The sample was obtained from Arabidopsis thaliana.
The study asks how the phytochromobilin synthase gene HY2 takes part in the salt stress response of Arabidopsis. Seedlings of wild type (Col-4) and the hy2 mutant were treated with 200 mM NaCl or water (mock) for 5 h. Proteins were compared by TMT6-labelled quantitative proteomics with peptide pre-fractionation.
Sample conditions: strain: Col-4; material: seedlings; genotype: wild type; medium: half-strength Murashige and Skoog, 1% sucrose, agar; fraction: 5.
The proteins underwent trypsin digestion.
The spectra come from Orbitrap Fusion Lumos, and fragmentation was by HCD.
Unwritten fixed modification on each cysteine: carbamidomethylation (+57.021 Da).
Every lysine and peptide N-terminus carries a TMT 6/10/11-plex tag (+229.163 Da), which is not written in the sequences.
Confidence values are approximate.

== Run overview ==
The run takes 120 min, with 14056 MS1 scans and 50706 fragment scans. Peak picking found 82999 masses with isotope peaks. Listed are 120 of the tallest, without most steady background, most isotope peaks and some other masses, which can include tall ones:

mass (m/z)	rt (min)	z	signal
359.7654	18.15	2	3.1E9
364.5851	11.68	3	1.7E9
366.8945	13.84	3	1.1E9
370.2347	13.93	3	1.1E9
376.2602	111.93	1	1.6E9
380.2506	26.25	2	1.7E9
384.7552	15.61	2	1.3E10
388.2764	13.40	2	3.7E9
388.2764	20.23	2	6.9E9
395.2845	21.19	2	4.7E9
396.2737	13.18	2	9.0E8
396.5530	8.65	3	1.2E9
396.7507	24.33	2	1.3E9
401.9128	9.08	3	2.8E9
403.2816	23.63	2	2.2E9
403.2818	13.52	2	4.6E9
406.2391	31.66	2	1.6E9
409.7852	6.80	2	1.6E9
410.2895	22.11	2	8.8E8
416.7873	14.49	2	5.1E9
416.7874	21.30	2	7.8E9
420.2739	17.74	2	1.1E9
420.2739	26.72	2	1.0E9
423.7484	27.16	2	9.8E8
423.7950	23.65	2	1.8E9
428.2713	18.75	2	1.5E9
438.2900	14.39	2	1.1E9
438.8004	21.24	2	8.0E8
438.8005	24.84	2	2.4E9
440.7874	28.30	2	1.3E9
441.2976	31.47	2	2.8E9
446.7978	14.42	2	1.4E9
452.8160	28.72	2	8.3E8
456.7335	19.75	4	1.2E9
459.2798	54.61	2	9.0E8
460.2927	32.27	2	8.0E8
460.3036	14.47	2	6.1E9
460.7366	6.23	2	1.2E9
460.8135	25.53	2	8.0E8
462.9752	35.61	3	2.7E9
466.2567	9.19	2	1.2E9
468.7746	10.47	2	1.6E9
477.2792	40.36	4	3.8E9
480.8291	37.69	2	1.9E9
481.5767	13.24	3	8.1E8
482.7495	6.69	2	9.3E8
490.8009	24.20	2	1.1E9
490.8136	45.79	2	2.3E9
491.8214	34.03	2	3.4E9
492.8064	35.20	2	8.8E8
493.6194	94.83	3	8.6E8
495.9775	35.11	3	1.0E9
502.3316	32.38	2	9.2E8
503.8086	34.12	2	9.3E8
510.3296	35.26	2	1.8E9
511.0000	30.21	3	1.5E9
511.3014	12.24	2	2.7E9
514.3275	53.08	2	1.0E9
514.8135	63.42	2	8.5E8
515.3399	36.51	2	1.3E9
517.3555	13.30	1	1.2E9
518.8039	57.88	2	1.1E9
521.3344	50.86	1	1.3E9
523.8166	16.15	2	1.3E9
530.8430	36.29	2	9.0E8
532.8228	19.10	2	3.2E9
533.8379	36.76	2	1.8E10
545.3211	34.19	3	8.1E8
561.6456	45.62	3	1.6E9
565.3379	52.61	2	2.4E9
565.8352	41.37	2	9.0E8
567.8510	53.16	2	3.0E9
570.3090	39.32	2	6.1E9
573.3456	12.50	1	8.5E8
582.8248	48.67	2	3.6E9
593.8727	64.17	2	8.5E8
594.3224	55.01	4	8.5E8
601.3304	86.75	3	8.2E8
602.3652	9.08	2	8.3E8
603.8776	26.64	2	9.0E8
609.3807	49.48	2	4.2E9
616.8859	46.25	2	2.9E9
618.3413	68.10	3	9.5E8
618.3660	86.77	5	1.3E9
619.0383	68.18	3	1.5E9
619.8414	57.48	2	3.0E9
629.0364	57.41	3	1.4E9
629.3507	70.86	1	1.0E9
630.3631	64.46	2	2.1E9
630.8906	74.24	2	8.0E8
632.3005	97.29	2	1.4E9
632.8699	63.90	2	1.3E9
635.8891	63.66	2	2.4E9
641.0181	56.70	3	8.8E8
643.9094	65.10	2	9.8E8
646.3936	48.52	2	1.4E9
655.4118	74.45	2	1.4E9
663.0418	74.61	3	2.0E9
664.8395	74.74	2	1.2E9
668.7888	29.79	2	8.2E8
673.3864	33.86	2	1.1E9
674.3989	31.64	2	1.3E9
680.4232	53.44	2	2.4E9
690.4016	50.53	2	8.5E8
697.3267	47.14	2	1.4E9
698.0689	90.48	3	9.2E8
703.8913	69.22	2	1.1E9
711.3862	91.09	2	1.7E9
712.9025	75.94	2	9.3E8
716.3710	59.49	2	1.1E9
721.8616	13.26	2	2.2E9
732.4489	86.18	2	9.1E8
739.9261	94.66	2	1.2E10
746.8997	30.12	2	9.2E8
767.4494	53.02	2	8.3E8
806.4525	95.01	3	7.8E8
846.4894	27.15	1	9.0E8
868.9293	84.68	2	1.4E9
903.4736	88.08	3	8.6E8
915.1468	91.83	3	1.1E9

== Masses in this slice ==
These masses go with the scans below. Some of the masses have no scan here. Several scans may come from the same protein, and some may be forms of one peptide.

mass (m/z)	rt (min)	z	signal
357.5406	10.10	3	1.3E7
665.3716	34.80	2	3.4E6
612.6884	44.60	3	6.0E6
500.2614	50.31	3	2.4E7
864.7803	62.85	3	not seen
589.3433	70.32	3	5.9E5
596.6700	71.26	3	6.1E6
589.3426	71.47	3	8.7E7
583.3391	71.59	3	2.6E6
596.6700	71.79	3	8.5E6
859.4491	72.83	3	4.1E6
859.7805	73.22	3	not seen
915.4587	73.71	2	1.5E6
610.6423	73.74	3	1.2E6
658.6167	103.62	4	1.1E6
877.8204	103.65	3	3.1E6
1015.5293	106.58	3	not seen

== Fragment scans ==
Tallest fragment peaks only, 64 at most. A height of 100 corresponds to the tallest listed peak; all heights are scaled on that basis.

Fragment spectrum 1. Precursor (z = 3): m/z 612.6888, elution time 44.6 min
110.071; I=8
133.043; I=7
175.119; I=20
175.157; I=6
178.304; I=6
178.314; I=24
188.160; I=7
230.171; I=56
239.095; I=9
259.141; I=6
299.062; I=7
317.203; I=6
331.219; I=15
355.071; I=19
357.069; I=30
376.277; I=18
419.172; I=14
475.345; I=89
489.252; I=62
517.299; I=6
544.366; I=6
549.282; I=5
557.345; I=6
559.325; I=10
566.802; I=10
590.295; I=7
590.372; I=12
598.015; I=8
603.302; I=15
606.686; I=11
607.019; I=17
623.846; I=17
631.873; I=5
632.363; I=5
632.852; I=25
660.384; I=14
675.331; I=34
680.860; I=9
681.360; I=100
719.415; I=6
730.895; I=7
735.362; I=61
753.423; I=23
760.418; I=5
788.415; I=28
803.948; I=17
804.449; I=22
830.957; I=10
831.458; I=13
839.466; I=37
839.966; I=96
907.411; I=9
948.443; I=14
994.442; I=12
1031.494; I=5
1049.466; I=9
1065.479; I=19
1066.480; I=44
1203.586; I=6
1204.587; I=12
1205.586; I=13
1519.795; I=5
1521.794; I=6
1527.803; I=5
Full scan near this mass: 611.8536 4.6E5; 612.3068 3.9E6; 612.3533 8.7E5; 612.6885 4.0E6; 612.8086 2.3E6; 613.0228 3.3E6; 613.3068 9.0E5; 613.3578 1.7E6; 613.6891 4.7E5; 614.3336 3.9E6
Match: TWGGKEEN[+0.9840]VK (confidence 0.99)
Source protein: Fructose-bisphosphate aldolase 1, chloroplastic (FBA1, Q9SJU4) (or a close relative)
Peak identities:
376.28 → y1 +K
475.35 → y2 +V
590.37 → y3 +N[+0.9840]
719.42 → y4 +E
631.87 → y7 2+ +GKE
660.38 → y8 2+ +G
753.42 → y9 2+ +W
331.22 → b1 +T
517.30 → b2 +W
559.33 → b6 2+
623.85 → b7 2+ +E
681.36 → b8 2+ +N[+0.9840]
730.90 → b9 2+ +V
606.69 → prec-H2O 3+
230.17 → tag ion
607.02 → prec-H2O 3+ M+1

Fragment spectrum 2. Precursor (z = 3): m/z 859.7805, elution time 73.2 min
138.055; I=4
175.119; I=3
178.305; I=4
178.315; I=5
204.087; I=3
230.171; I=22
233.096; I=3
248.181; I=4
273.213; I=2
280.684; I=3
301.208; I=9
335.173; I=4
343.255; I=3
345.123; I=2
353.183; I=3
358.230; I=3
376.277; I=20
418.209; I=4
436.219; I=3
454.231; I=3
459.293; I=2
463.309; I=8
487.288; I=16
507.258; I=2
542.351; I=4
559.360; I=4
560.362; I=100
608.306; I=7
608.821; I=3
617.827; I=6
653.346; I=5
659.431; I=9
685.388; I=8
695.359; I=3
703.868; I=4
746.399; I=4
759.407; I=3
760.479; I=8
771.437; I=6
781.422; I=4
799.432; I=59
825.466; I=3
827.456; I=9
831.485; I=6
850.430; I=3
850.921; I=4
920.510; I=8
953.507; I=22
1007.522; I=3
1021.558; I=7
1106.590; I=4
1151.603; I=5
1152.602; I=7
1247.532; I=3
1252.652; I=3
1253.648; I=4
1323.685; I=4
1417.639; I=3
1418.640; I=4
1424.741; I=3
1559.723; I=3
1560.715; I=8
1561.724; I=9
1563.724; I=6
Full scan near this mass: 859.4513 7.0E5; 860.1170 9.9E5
Match: AWPTNPGPTTATMTCTVPSK as its M+1 isotope (confidence 0.99)
Source protein: Pollen Ole e 1 allergen and extensin family protein (At2g34700, A0A178W0Z3)
Peak identities:
376.28 → y1 +K
463.31 → y2 +S
560.36 → y3 +P
280.68 → y3 2+
659.43 → y4 +V
760.48 → y5 +T
920.51 → y6 +C
1021.56 → y7 +T
1152.60 → y8 +M
1253.65 → y9 +T
301.21 → b1 +A
487.29 → b2 +W
685.39 → b4 +PT
799.43 → b5 +N
953.51 → b7 +PG
1151.60 → b9 +PT
1252.65 → b10 +T
1323.69 → b11 +A
1424.74 → b12 +T
542.35 → y3-H2O
781.42 → b5-H2O
273.21 → a1
459.29 → a2
771.44 → a5
233.10 → int TM
353.18 → int PGPT
454.23 → int PGPTT
230.17 → tag ion

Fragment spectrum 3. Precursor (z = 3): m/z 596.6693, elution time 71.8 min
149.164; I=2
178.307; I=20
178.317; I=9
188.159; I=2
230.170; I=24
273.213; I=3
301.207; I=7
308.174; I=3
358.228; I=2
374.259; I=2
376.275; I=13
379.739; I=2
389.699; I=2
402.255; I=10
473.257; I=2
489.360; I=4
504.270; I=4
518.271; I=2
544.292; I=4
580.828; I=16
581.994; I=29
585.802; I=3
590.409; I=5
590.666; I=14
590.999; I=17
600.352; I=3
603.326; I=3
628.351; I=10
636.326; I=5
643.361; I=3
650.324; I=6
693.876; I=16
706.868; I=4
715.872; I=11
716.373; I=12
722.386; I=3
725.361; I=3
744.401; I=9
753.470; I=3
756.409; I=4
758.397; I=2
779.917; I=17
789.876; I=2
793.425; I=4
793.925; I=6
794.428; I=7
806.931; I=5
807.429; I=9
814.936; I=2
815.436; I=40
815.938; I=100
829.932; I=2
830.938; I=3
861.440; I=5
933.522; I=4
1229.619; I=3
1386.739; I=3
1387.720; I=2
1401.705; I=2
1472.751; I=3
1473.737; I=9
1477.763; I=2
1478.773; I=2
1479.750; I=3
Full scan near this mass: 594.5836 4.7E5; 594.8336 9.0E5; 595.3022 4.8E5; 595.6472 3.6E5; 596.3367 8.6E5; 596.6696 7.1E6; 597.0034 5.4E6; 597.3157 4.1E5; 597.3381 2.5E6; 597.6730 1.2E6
Match: unassigned

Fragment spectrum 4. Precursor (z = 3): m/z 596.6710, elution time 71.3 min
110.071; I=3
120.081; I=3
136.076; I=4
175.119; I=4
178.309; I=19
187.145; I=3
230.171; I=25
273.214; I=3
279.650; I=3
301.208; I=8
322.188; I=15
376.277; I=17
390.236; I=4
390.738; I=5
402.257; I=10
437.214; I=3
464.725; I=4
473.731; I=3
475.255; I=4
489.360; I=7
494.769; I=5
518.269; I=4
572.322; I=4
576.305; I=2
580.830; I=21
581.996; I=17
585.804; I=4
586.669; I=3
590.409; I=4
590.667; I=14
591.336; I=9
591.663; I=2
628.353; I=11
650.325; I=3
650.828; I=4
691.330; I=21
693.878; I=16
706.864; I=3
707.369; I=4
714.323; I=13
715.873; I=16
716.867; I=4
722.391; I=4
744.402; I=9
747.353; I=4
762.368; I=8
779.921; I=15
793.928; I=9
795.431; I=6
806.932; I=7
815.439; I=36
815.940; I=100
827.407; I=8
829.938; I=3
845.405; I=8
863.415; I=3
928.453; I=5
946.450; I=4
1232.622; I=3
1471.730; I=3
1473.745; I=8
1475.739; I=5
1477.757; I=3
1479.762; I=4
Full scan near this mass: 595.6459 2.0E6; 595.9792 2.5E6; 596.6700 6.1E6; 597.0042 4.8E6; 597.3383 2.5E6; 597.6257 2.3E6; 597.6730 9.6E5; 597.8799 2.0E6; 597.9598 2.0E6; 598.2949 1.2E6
Match: none found

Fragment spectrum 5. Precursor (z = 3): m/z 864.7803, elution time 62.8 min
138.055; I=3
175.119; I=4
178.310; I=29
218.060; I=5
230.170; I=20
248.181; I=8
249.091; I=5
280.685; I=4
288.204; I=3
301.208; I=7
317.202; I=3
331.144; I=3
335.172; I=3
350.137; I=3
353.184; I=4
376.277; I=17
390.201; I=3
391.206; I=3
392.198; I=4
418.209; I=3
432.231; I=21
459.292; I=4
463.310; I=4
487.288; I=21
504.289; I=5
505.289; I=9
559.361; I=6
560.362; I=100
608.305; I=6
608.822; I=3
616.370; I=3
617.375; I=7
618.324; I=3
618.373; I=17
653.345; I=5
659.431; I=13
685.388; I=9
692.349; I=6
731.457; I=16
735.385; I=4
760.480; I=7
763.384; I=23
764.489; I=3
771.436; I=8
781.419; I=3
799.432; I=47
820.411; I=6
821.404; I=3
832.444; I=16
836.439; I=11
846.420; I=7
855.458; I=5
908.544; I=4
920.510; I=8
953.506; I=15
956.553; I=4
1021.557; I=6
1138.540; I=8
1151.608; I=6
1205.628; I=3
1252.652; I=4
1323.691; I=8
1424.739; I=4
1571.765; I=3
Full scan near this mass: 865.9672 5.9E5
Match: AWPTNPGPTTATM[+15.9949]TCTVPSK (confidence 0.99)
Source protein: Pollen Ole e 1 allergen and extensin family protein (At2g34700, A0A178W0Z3)
Peak identities:
376.28 → y1 +K
463.31 → y2 +S
560.36 → y3 +P
280.69 → y3 2+
659.43 → y4 +V
760.48 → y5 +T
920.51 → y6 +C
1021.56 → y7 +T
820.41 → y13 2+
301.21 → b1 +A
487.29 → b2 +W
685.39 → b4 +PT
799.43 → b5 +N
953.51 → b7 +PG
1151.61 → b9 +PT
1252.65 → b10 +T
1323.69 → b11 +A
1424.74 → b12 +T
1571.77 → b13 +M[+15.9949]
763.38 → y12-NH3 2+
781.42 → b5-H2O
459.29 → a2
771.44 → a5
249.09 → int TM[+15.9949]
350.14 → int TM[+15.9949]T
353.18 → int PGPT
230.17 → tag ion

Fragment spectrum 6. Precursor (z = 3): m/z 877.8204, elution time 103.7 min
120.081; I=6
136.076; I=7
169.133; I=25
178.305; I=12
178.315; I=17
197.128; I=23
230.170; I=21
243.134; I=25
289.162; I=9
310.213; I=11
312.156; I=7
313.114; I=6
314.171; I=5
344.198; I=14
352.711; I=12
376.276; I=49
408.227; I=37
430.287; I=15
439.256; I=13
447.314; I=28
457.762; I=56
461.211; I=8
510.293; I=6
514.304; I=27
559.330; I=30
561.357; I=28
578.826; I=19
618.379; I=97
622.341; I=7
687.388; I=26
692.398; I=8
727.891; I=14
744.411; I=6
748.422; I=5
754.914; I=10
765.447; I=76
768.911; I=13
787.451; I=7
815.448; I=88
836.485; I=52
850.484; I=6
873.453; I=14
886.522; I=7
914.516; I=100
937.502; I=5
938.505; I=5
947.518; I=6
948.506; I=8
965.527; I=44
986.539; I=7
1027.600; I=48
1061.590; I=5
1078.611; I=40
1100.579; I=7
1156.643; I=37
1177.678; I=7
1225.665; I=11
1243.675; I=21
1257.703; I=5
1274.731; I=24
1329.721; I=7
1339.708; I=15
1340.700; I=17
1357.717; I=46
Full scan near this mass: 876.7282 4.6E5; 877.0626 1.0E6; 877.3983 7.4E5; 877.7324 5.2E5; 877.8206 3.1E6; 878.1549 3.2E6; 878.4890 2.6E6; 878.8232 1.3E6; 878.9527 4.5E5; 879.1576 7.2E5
Match: TVEQQVLESNPVLEAFGNAK (confidence 0.99)
Source protein: Myosin-5 (XI-1, Q39160) (or a close relative)
Peak identities:
376.28 → y1 +K
447.31 → y2 +A
561.36 → y3 +N
618.38 → y4 +G
765.45 → y5 +F
836.49 → y6 +A
965.53 → y7 +E
1078.61 → y8 +L
1177.68 → y9 +V
1274.73 → y10 +P
430.29 → b2 +TV
559.33 → b3 +E
687.39 → b4 +Q
815.45 → b5 +Q
914.52 → b6 +V
1027.60 → b7 +L
1156.64 → b8 +E
1243.68 → b9 +S
1357.72 → b10 +N
748.42 → y5-NH3
947.52 → y7-H2O
948.51 → y7-NH3
1061.59 → y8-NH3
1257.70 → y10-NH3
1225.67 → b9-H2O
1339.71 → b10-H2O
1340.70 → b10-NH3
787.45 → a5
886.52 → a6
1329.72 → a10
169.13 → int PV-CO
197.13 → int PV
243.13 → int LE
310.21 → int PVL
314.17 → int LEA
439.26 → int PVLE
510.29 → int PVLEA
120.08 → imm. F
230.17 → tag ion

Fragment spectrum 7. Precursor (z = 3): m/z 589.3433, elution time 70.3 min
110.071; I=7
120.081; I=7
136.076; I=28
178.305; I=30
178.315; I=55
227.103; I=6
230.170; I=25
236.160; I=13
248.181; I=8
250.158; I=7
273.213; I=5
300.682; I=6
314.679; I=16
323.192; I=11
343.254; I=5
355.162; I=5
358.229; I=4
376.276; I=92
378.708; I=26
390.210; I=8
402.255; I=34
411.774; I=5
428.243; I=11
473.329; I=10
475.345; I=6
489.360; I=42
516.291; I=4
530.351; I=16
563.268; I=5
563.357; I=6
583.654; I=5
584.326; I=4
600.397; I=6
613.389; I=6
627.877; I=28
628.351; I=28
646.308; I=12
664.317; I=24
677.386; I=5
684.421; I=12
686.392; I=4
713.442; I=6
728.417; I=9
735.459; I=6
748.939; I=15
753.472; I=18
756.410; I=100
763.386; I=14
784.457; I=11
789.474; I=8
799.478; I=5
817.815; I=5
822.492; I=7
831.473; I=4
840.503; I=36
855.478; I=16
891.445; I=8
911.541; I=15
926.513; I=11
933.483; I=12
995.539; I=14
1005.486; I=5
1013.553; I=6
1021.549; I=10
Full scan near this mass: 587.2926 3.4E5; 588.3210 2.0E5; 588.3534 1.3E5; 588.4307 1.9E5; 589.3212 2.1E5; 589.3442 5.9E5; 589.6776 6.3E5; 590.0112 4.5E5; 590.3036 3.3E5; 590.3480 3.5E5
Match: ATPEQVASYTLK (confidence 0.99)
Source protein: Fructose-bisphosphate aldolase 1, chloroplastic (FBA1, Q9SJU4)
Peak identities:
376.28 → y1 +K
489.36 → y2 +L
753.47 → y4 +YT
840.50 → y5 +S
911.54 → y6 +A
402.26 → b2 +AT
628.35 → b4 +PE
756.41 → b5 +Q
855.48 → b6 +V
926.51 → b7 +A
1013.55 → b8 +S
735.46 → y4-H2O
822.49 → y5-H2O
995.54 → b8-H2O
273.21 → a1
728.42 → a5
227.10 → int PE
355.16 → int PEQ
136.08 → imm. Y
230.17 → tag ion

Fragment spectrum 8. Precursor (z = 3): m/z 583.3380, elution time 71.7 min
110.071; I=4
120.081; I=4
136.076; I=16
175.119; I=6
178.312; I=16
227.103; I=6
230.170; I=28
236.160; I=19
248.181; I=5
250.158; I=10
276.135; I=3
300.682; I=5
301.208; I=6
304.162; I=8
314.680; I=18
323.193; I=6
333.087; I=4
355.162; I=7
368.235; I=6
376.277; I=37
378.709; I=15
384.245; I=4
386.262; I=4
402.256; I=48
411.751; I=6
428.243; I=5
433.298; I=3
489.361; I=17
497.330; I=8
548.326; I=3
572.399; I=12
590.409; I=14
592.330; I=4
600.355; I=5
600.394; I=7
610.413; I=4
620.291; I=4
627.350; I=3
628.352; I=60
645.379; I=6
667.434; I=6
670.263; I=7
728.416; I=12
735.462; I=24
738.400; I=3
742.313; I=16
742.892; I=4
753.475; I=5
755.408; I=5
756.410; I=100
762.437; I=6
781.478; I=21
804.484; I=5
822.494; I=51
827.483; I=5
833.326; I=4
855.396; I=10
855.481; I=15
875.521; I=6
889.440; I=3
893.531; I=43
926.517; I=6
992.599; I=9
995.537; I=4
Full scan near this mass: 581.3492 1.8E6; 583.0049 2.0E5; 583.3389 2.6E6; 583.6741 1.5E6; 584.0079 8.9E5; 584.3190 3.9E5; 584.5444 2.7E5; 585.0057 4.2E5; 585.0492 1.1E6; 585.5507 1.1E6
Match: none found

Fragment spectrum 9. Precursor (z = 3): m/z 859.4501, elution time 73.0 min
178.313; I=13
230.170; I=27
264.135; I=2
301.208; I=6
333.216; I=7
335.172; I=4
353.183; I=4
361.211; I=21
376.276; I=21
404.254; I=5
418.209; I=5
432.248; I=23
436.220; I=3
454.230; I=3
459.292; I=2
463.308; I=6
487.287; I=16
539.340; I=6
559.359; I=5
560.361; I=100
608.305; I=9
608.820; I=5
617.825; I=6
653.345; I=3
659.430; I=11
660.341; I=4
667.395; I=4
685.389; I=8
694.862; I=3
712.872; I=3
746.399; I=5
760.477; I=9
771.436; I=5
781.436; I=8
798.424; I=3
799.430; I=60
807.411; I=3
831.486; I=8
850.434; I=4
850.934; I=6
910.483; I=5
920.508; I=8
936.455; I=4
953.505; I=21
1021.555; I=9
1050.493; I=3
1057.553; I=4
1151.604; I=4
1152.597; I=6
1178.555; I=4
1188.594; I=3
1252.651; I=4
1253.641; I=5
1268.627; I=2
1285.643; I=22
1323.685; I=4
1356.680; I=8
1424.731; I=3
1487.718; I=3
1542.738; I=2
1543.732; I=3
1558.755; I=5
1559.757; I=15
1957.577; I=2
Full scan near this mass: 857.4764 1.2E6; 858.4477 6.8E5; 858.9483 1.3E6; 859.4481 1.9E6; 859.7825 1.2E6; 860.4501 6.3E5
Compared with scan 5, the neutral mass is about 15.99 Da lighter. Shared peaks include that scan's b12, y1, y2, y3, y4, y5, y6 and y7.
Match: AWPTNPGPTTATMTCTVPSK (confidence 0.99)
Source protein: Pollen Ole e 1 allergen and extensin family protein (At2g34700, A0A178W0Z3)
Peak identities:
376.28 → y1 +K
463.31 → y2 +S
560.36 → y3 +P
659.43 → y4 +V
760.48 → y5 +T
920.51 → y6 +C
1021.56 → y7 +T
1152.60 → y8 +M
1253.64 → y9 +T
301.21 → b1 +A
487.29 → b2 +W
685.39 → b4 +PT
799.43 → b5 +N
953.51 → b7 +PG
1151.60 → b9 +PT
1252.65 → b10 +T
1323.69 → b11 +A
1424.73 → b12 +T
459.29 → a2
771.44 → a5
353.18 → int PGPT
454.23 → int PGPTT
230.17 → tag ion

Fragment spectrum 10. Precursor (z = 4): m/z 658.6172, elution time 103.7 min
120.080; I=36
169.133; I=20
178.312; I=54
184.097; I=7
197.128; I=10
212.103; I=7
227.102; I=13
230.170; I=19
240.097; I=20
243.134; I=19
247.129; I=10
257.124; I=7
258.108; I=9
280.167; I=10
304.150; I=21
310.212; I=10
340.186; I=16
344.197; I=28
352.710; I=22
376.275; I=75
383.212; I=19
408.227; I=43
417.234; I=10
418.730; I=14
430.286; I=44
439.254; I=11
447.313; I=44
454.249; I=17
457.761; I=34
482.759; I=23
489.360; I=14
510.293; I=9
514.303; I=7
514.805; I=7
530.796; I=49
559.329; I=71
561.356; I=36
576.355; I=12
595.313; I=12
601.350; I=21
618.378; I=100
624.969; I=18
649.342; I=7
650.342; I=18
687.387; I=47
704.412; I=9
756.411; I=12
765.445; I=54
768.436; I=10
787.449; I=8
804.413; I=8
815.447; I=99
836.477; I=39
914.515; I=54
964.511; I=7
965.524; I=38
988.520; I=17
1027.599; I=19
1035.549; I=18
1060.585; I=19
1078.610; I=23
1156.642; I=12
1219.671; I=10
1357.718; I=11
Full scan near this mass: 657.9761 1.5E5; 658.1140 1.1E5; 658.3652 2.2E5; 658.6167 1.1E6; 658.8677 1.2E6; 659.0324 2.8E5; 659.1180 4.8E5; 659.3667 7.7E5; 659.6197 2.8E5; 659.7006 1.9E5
Same neutral mass as scan 6, in a different charge state and at about the same time. Recurring here: that scan's y1, y2, y3, y4, y5, y6, y7 and y8.
Match: TVEQQVLESNPVLEAFGNAK (confidence 0.99)
Source protein: Myosin-5 (XI-1, Q39160) (or a close relative)
Peak identities:
376.28 → y1 +K
447.31 → y2 +A
561.36 → y3 +N
618.38 → y4 +G
765.45 → y5 +F
836.48 → y6 +A
965.52 → y7 +E
1078.61 → y8 +L
430.29 → b2 +TV
559.33 → b3 +E
687.39 → b4 +Q
815.45 → b5 +Q
914.52 → b6 +V
1027.60 → b7 +L
1156.64 → b8 +E
1357.72 → b10 +SN
601.35 → y4-NH3
787.45 → a5
169.13 → int PV-CO
197.13 → int PV
212.10 → int NP
240.10 → int EQ-H2O
243.13 → int LE
257.12 → int QQ
258.11 → int EQ
310.21 → int PVL
439.25 → int PVLE
510.29 → int PVLEA
120.08 → imm. F
230.17 → tag ion

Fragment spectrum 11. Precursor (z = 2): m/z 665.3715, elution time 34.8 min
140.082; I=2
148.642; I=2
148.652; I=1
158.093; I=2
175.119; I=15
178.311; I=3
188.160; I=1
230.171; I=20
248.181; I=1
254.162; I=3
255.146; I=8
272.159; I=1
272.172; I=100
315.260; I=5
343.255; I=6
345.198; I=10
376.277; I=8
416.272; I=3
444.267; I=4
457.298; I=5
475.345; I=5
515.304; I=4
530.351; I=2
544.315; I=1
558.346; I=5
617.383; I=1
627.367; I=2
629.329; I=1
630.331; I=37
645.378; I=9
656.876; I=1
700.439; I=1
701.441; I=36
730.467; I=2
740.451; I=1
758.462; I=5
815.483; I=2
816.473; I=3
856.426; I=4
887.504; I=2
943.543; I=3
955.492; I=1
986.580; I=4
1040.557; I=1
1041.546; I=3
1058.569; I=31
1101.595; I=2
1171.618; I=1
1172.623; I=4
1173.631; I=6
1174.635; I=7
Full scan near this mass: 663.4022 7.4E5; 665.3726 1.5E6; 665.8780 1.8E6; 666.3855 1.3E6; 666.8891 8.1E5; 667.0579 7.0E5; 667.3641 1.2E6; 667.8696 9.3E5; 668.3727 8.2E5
Match: INTSIGQDPR (confidence 0.99)
Source protein: Myosin-5 (XI-1, Q39160)
Peak identities:
175.12 → y1 +R
272.17 → y2 +P
343.26 → b1 +I
457.30 → b2 +N
558.35 → b3 +T
645.38 → b4 +S
758.46 → b5 +I
815.48 → b6 +G
943.54 → b7 +Q
1058.57 → b8 +D
158.09 → y1-NH3
254.16 → y2-H2O
255.15 → y2-NH3
627.37 → b4-H2O
740.45 → b5-H2O
1040.56 → b8-H2O
1041.55 → b8-NH3
315.26 → a1
530.35 → a3
617.38 → a4
730.47 → a5
230.17 → tag ion
Probable co-eluting peptide: DVADPEVK (2+, m/z 665.89): y1 376.28, b2 444.27, y2 475.35, b3 515.30, b4 630.33, y4 701.44, y5 816.47, b6 856.43, y6 887.50, b7 955.49, y7 986.58

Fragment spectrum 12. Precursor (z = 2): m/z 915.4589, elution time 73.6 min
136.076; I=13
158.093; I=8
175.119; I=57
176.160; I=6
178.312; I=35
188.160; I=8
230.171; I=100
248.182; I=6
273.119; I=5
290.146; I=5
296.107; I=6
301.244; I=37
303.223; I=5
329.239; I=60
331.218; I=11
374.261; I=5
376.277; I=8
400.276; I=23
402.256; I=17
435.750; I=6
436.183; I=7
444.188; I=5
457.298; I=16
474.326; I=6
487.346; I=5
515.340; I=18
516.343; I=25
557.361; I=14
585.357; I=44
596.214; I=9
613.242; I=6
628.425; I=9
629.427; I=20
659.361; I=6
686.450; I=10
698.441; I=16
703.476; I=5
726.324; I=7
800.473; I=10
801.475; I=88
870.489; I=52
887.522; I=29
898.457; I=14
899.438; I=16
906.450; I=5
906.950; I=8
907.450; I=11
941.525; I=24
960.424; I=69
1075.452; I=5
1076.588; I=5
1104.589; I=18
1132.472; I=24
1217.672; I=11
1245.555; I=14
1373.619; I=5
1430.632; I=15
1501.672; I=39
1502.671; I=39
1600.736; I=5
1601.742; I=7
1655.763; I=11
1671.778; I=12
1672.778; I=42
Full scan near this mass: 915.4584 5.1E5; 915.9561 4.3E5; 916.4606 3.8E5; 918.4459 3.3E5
Match: VAGQIGDAYLCYDR (confidence 0.99)
Source protein: hypothetical protein (AT9943_LOCUS2574, A0A7G2DWY6)
Peak identities:
175.12 → y1 +R
290.15 → y2 +D
613.24 → y4 +CY
726.32 → y5 +L
960.42 → y7 +AY
1075.45 → y8 +D
1132.47 → y9 +G
1245.56 → y10 +I
1373.62 → y11 +Q
1430.63 → y12 +G
1501.67 → y13 +A
329.24 → b1 +V
400.28 → b2 +A
457.30 → b3 +G
585.36 → b4 +Q
698.44 → b5 +I
870.49 → b7 +GD
941.53 → b8 +A
1104.59 → b9 +Y
1217.67 → b10 +L
158.09 → y1-NH3
273.12 → y2-NH3
436.18 → y3-NH3
596.21 → y4-NH3
301.24 → a1
557.36 → a4
1076.59 → a9
906.45 → prec-H2O 2+
906.95 → prec-NH3 2+
136.08 → imm. Y
230.17 → tag ion
907.45 → prec-NH3 2+ M+1
1502.67 → y13 M+1

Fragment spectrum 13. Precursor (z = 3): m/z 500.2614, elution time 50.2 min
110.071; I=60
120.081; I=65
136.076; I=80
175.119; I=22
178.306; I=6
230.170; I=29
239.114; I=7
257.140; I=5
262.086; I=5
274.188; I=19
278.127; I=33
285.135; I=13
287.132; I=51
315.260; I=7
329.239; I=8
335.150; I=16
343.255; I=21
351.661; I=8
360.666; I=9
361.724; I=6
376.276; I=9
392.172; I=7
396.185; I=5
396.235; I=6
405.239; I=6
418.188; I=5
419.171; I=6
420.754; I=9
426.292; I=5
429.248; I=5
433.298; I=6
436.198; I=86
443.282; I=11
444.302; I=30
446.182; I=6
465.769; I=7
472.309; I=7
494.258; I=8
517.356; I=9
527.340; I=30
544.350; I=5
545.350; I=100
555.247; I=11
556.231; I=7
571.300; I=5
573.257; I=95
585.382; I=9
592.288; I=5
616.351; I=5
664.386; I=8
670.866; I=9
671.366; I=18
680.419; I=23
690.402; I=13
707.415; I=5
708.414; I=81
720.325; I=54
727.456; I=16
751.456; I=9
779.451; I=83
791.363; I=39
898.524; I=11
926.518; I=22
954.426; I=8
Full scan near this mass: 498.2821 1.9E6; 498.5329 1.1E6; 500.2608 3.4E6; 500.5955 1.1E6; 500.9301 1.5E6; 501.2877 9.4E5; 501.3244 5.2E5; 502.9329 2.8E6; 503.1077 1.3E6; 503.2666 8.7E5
Match: LTTYAFHTCR (confidence 0.99)
Source protein: Pollen Ole e 1 allergen and extensin family protein (At2g34700, A0A178W0Z3)
Peak identities:
175.12 → y1 +R
335.15 → y2 +C
436.20 → y3 +T
573.26 → y4 +H
287.13 → y4 2+
720.33 → y5 +F
360.67 → y5 2+
791.36 → y6 +A
396.19 → y6 2+
954.43 → y7 +Y
343.26 → b1 +L
444.30 → b2 +T
545.35 → b3 +T
708.41 → b4 +Y
779.45 → b5 +A
926.52 → b6 +F
418.19 → y3-H2O
419.17 → y3-NH3
555.25 → y4-H2O
556.23 → y4-NH3
278.13 → y4-H2O 2+
351.66 → y5-H2O 2+
426.29 → b2-H2O
527.34 → b3-H2O
690.40 → b4-H2O
315.26 → a1
517.36 → a3
680.42 → a4
751.46 → a5
898.52 → a6
494.26 → prec-H2O 3+
239.11 → int HT
257.14 → int FH-CO
262.09 → int TC
285.14 → int FH
110.07 → imm. H
120.08 → imm. F
136.08 → imm. Y
230.17 → tag ion

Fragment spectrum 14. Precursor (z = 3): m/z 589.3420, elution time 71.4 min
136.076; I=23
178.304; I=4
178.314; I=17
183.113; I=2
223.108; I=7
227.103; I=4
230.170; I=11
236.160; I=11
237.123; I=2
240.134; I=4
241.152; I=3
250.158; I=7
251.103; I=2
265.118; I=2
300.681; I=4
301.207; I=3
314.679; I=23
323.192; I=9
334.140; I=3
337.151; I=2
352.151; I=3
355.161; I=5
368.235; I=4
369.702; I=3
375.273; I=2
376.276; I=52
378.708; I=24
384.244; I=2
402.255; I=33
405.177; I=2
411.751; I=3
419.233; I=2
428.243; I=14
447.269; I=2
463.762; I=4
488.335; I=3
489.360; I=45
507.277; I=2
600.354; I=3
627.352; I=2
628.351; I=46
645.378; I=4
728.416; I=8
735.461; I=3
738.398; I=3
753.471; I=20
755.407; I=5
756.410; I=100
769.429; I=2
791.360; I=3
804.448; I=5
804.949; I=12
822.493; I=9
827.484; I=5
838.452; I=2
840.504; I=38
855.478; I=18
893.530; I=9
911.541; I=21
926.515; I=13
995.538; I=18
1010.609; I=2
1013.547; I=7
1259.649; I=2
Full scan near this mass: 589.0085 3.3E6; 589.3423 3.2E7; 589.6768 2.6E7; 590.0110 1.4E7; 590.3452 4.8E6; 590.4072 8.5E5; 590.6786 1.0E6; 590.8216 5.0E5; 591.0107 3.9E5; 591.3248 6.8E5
Same precursor as scan 7. The peaks in common include that scan's b6, b7, b8, y1, y2, y4, y5 and y6.
Match: ATPEQVASYTLK (confidence 0.99)
Source protein: Fructose-bisphosphate aldolase 1, chloroplastic (FBA1, Q9SJU4)
Peak identities:
376.28 → y1 +K
489.36 → y2 +L
753.47 → y4 +YT
840.50 → y5 +S
911.54 → y6 +A
1010.61 → y7 +V
301.21 → b1 +A
402.26 → b2 +T
628.35 → b4 +PE
756.41 → b5 +Q
855.48 → b6 +V
926.52 → b7 +A
1013.55 → b8 +S
735.46 → y4-H2O
368.24 → y4-H2O 2+
822.49 → y5-H2O
411.75 → y5-H2O 2+
893.53 → y6-H2O
447.27 → y6-H2O 2+
384.24 → b2-H2O
738.40 → b5-H2O
838.45 → b6-NH3
995.54 → b8-H2O
1259.65 → b10-H2O
600.35 → a4
728.42 → a5
827.48 → a6
223.11 → int SY-CO
227.10 → int PE
237.12 → int YT-CO
251.10 → int SY
265.12 → int YT
334.14 → int SYT-H2O
337.15 → int PEQ-H2O
352.15 → int SYT
355.16 → int PEQ
136.08 → imm. Y
230.17 → tag ion

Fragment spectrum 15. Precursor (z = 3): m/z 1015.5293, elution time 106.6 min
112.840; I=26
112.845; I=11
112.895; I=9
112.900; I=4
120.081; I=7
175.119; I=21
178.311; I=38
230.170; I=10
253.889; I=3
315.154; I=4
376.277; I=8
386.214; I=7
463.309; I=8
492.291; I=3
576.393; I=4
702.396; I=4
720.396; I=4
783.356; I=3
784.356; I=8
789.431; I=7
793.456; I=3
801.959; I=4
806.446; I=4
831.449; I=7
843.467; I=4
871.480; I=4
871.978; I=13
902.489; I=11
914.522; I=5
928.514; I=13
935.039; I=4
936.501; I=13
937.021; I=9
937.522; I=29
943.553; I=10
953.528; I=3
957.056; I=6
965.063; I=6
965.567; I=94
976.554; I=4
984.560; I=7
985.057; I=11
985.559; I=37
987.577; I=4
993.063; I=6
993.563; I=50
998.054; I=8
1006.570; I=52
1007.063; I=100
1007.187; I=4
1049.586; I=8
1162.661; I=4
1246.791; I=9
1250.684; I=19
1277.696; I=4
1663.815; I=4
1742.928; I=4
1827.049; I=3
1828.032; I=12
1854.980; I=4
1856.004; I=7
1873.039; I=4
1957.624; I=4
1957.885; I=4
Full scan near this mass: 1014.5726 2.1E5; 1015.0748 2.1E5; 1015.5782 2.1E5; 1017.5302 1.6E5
Match: SAISNSFLLDDDSSIPFSLDDISK (confidence 0.99)
Source protein: Myosin-5 (XI-1, Q39160)
Peak identities:
376.28 → y1 +K
463.31 → y2 +S
576.39 → y3 +I
806.45 → y5 +DD
1006.57 → y7 +SL
1250.68 → y9 +PF
702.40 → b5
789.43 → b6 +S
936.50 → b7 +F
1049.59 → b8 +L
1162.66 → b9 +L
1277.70 → b10 +D
1663.82 → b14-H2O
120.08 → imm. F
230.17 → tag ion

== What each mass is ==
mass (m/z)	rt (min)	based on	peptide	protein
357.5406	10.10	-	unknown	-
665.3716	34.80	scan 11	INTSIGQDPR	XI-1
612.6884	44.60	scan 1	TWGGKEEN[+0.9840]VK	FBA1 (or a close relative)
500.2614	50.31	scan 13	LTTYAFHTCR	Pollen Ole e 1 allergen and extensin family protein (A0A178W0Z3)
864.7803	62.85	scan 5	AWPTNPGPTTATM[+15.9949]TCTVPSK	Pollen Ole e 1 allergen and extensin family protein (A0A178W0Z3)
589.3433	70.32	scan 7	ATPEQVASYTLK	FBA1
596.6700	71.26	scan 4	unknown	-
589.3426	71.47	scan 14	ATPEQVASYTLK	FBA1
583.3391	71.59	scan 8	unknown	-
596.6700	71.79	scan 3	unknown	-
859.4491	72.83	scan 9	AWPTNPGPTTATMTCTVPSK	Pollen Ole e 1 allergen and extensin family protein (A0A178W0Z3)
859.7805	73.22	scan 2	AWPTNPGPTTATMTCTVPSK as its M+1 isotope	Pollen Ole e 1 allergen and extensin family protein (A0A178W0Z3)
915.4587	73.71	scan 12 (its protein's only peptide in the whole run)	VAGQIGDAYLCYDR	hypothetical protein (A0A7G2DWY6) (rests on one peptide)
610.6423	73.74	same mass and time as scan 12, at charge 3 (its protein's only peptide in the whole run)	VAGQIGDAYLCYDR	hypothetical protein (A0A7G2DWY6) (rests on one peptide)
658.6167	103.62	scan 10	TVEQQVLESNPVLEAFGNAK	XI-1 (or a close relative)
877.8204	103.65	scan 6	TVEQQVLESNPVLEAFGNAK	XI-1 (or a close relative)
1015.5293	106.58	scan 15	SAISNSFLLDDDSSIPFSLDDISK	XI-1

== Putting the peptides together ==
- Scans 1, 7 and 14: 2 peptides of Fructose-bisphosphate aldolase 1, chloroplastic (FBA1, Q9SJU4). These scans cover residues 282-293 and 349-358 of its 399 residues. 1 of the peptides could also come from a close relative.
- Scans 2, 5, 9 and 13: 2 peptides of Pollen Ole e 1 allergen and extensin family protein (At2g34700, A0A178W0Z3). These scans cover residues 107-136 of its 175 residues.
- Scans 6, 10, 11 and 15: 3 peptides of Myosin-5 (XI-1, Q39160). These scans cover residues 183-202, 413-422 and 1467-1490 of its 1520 residues. 1 of the peptides could also come from a close relative.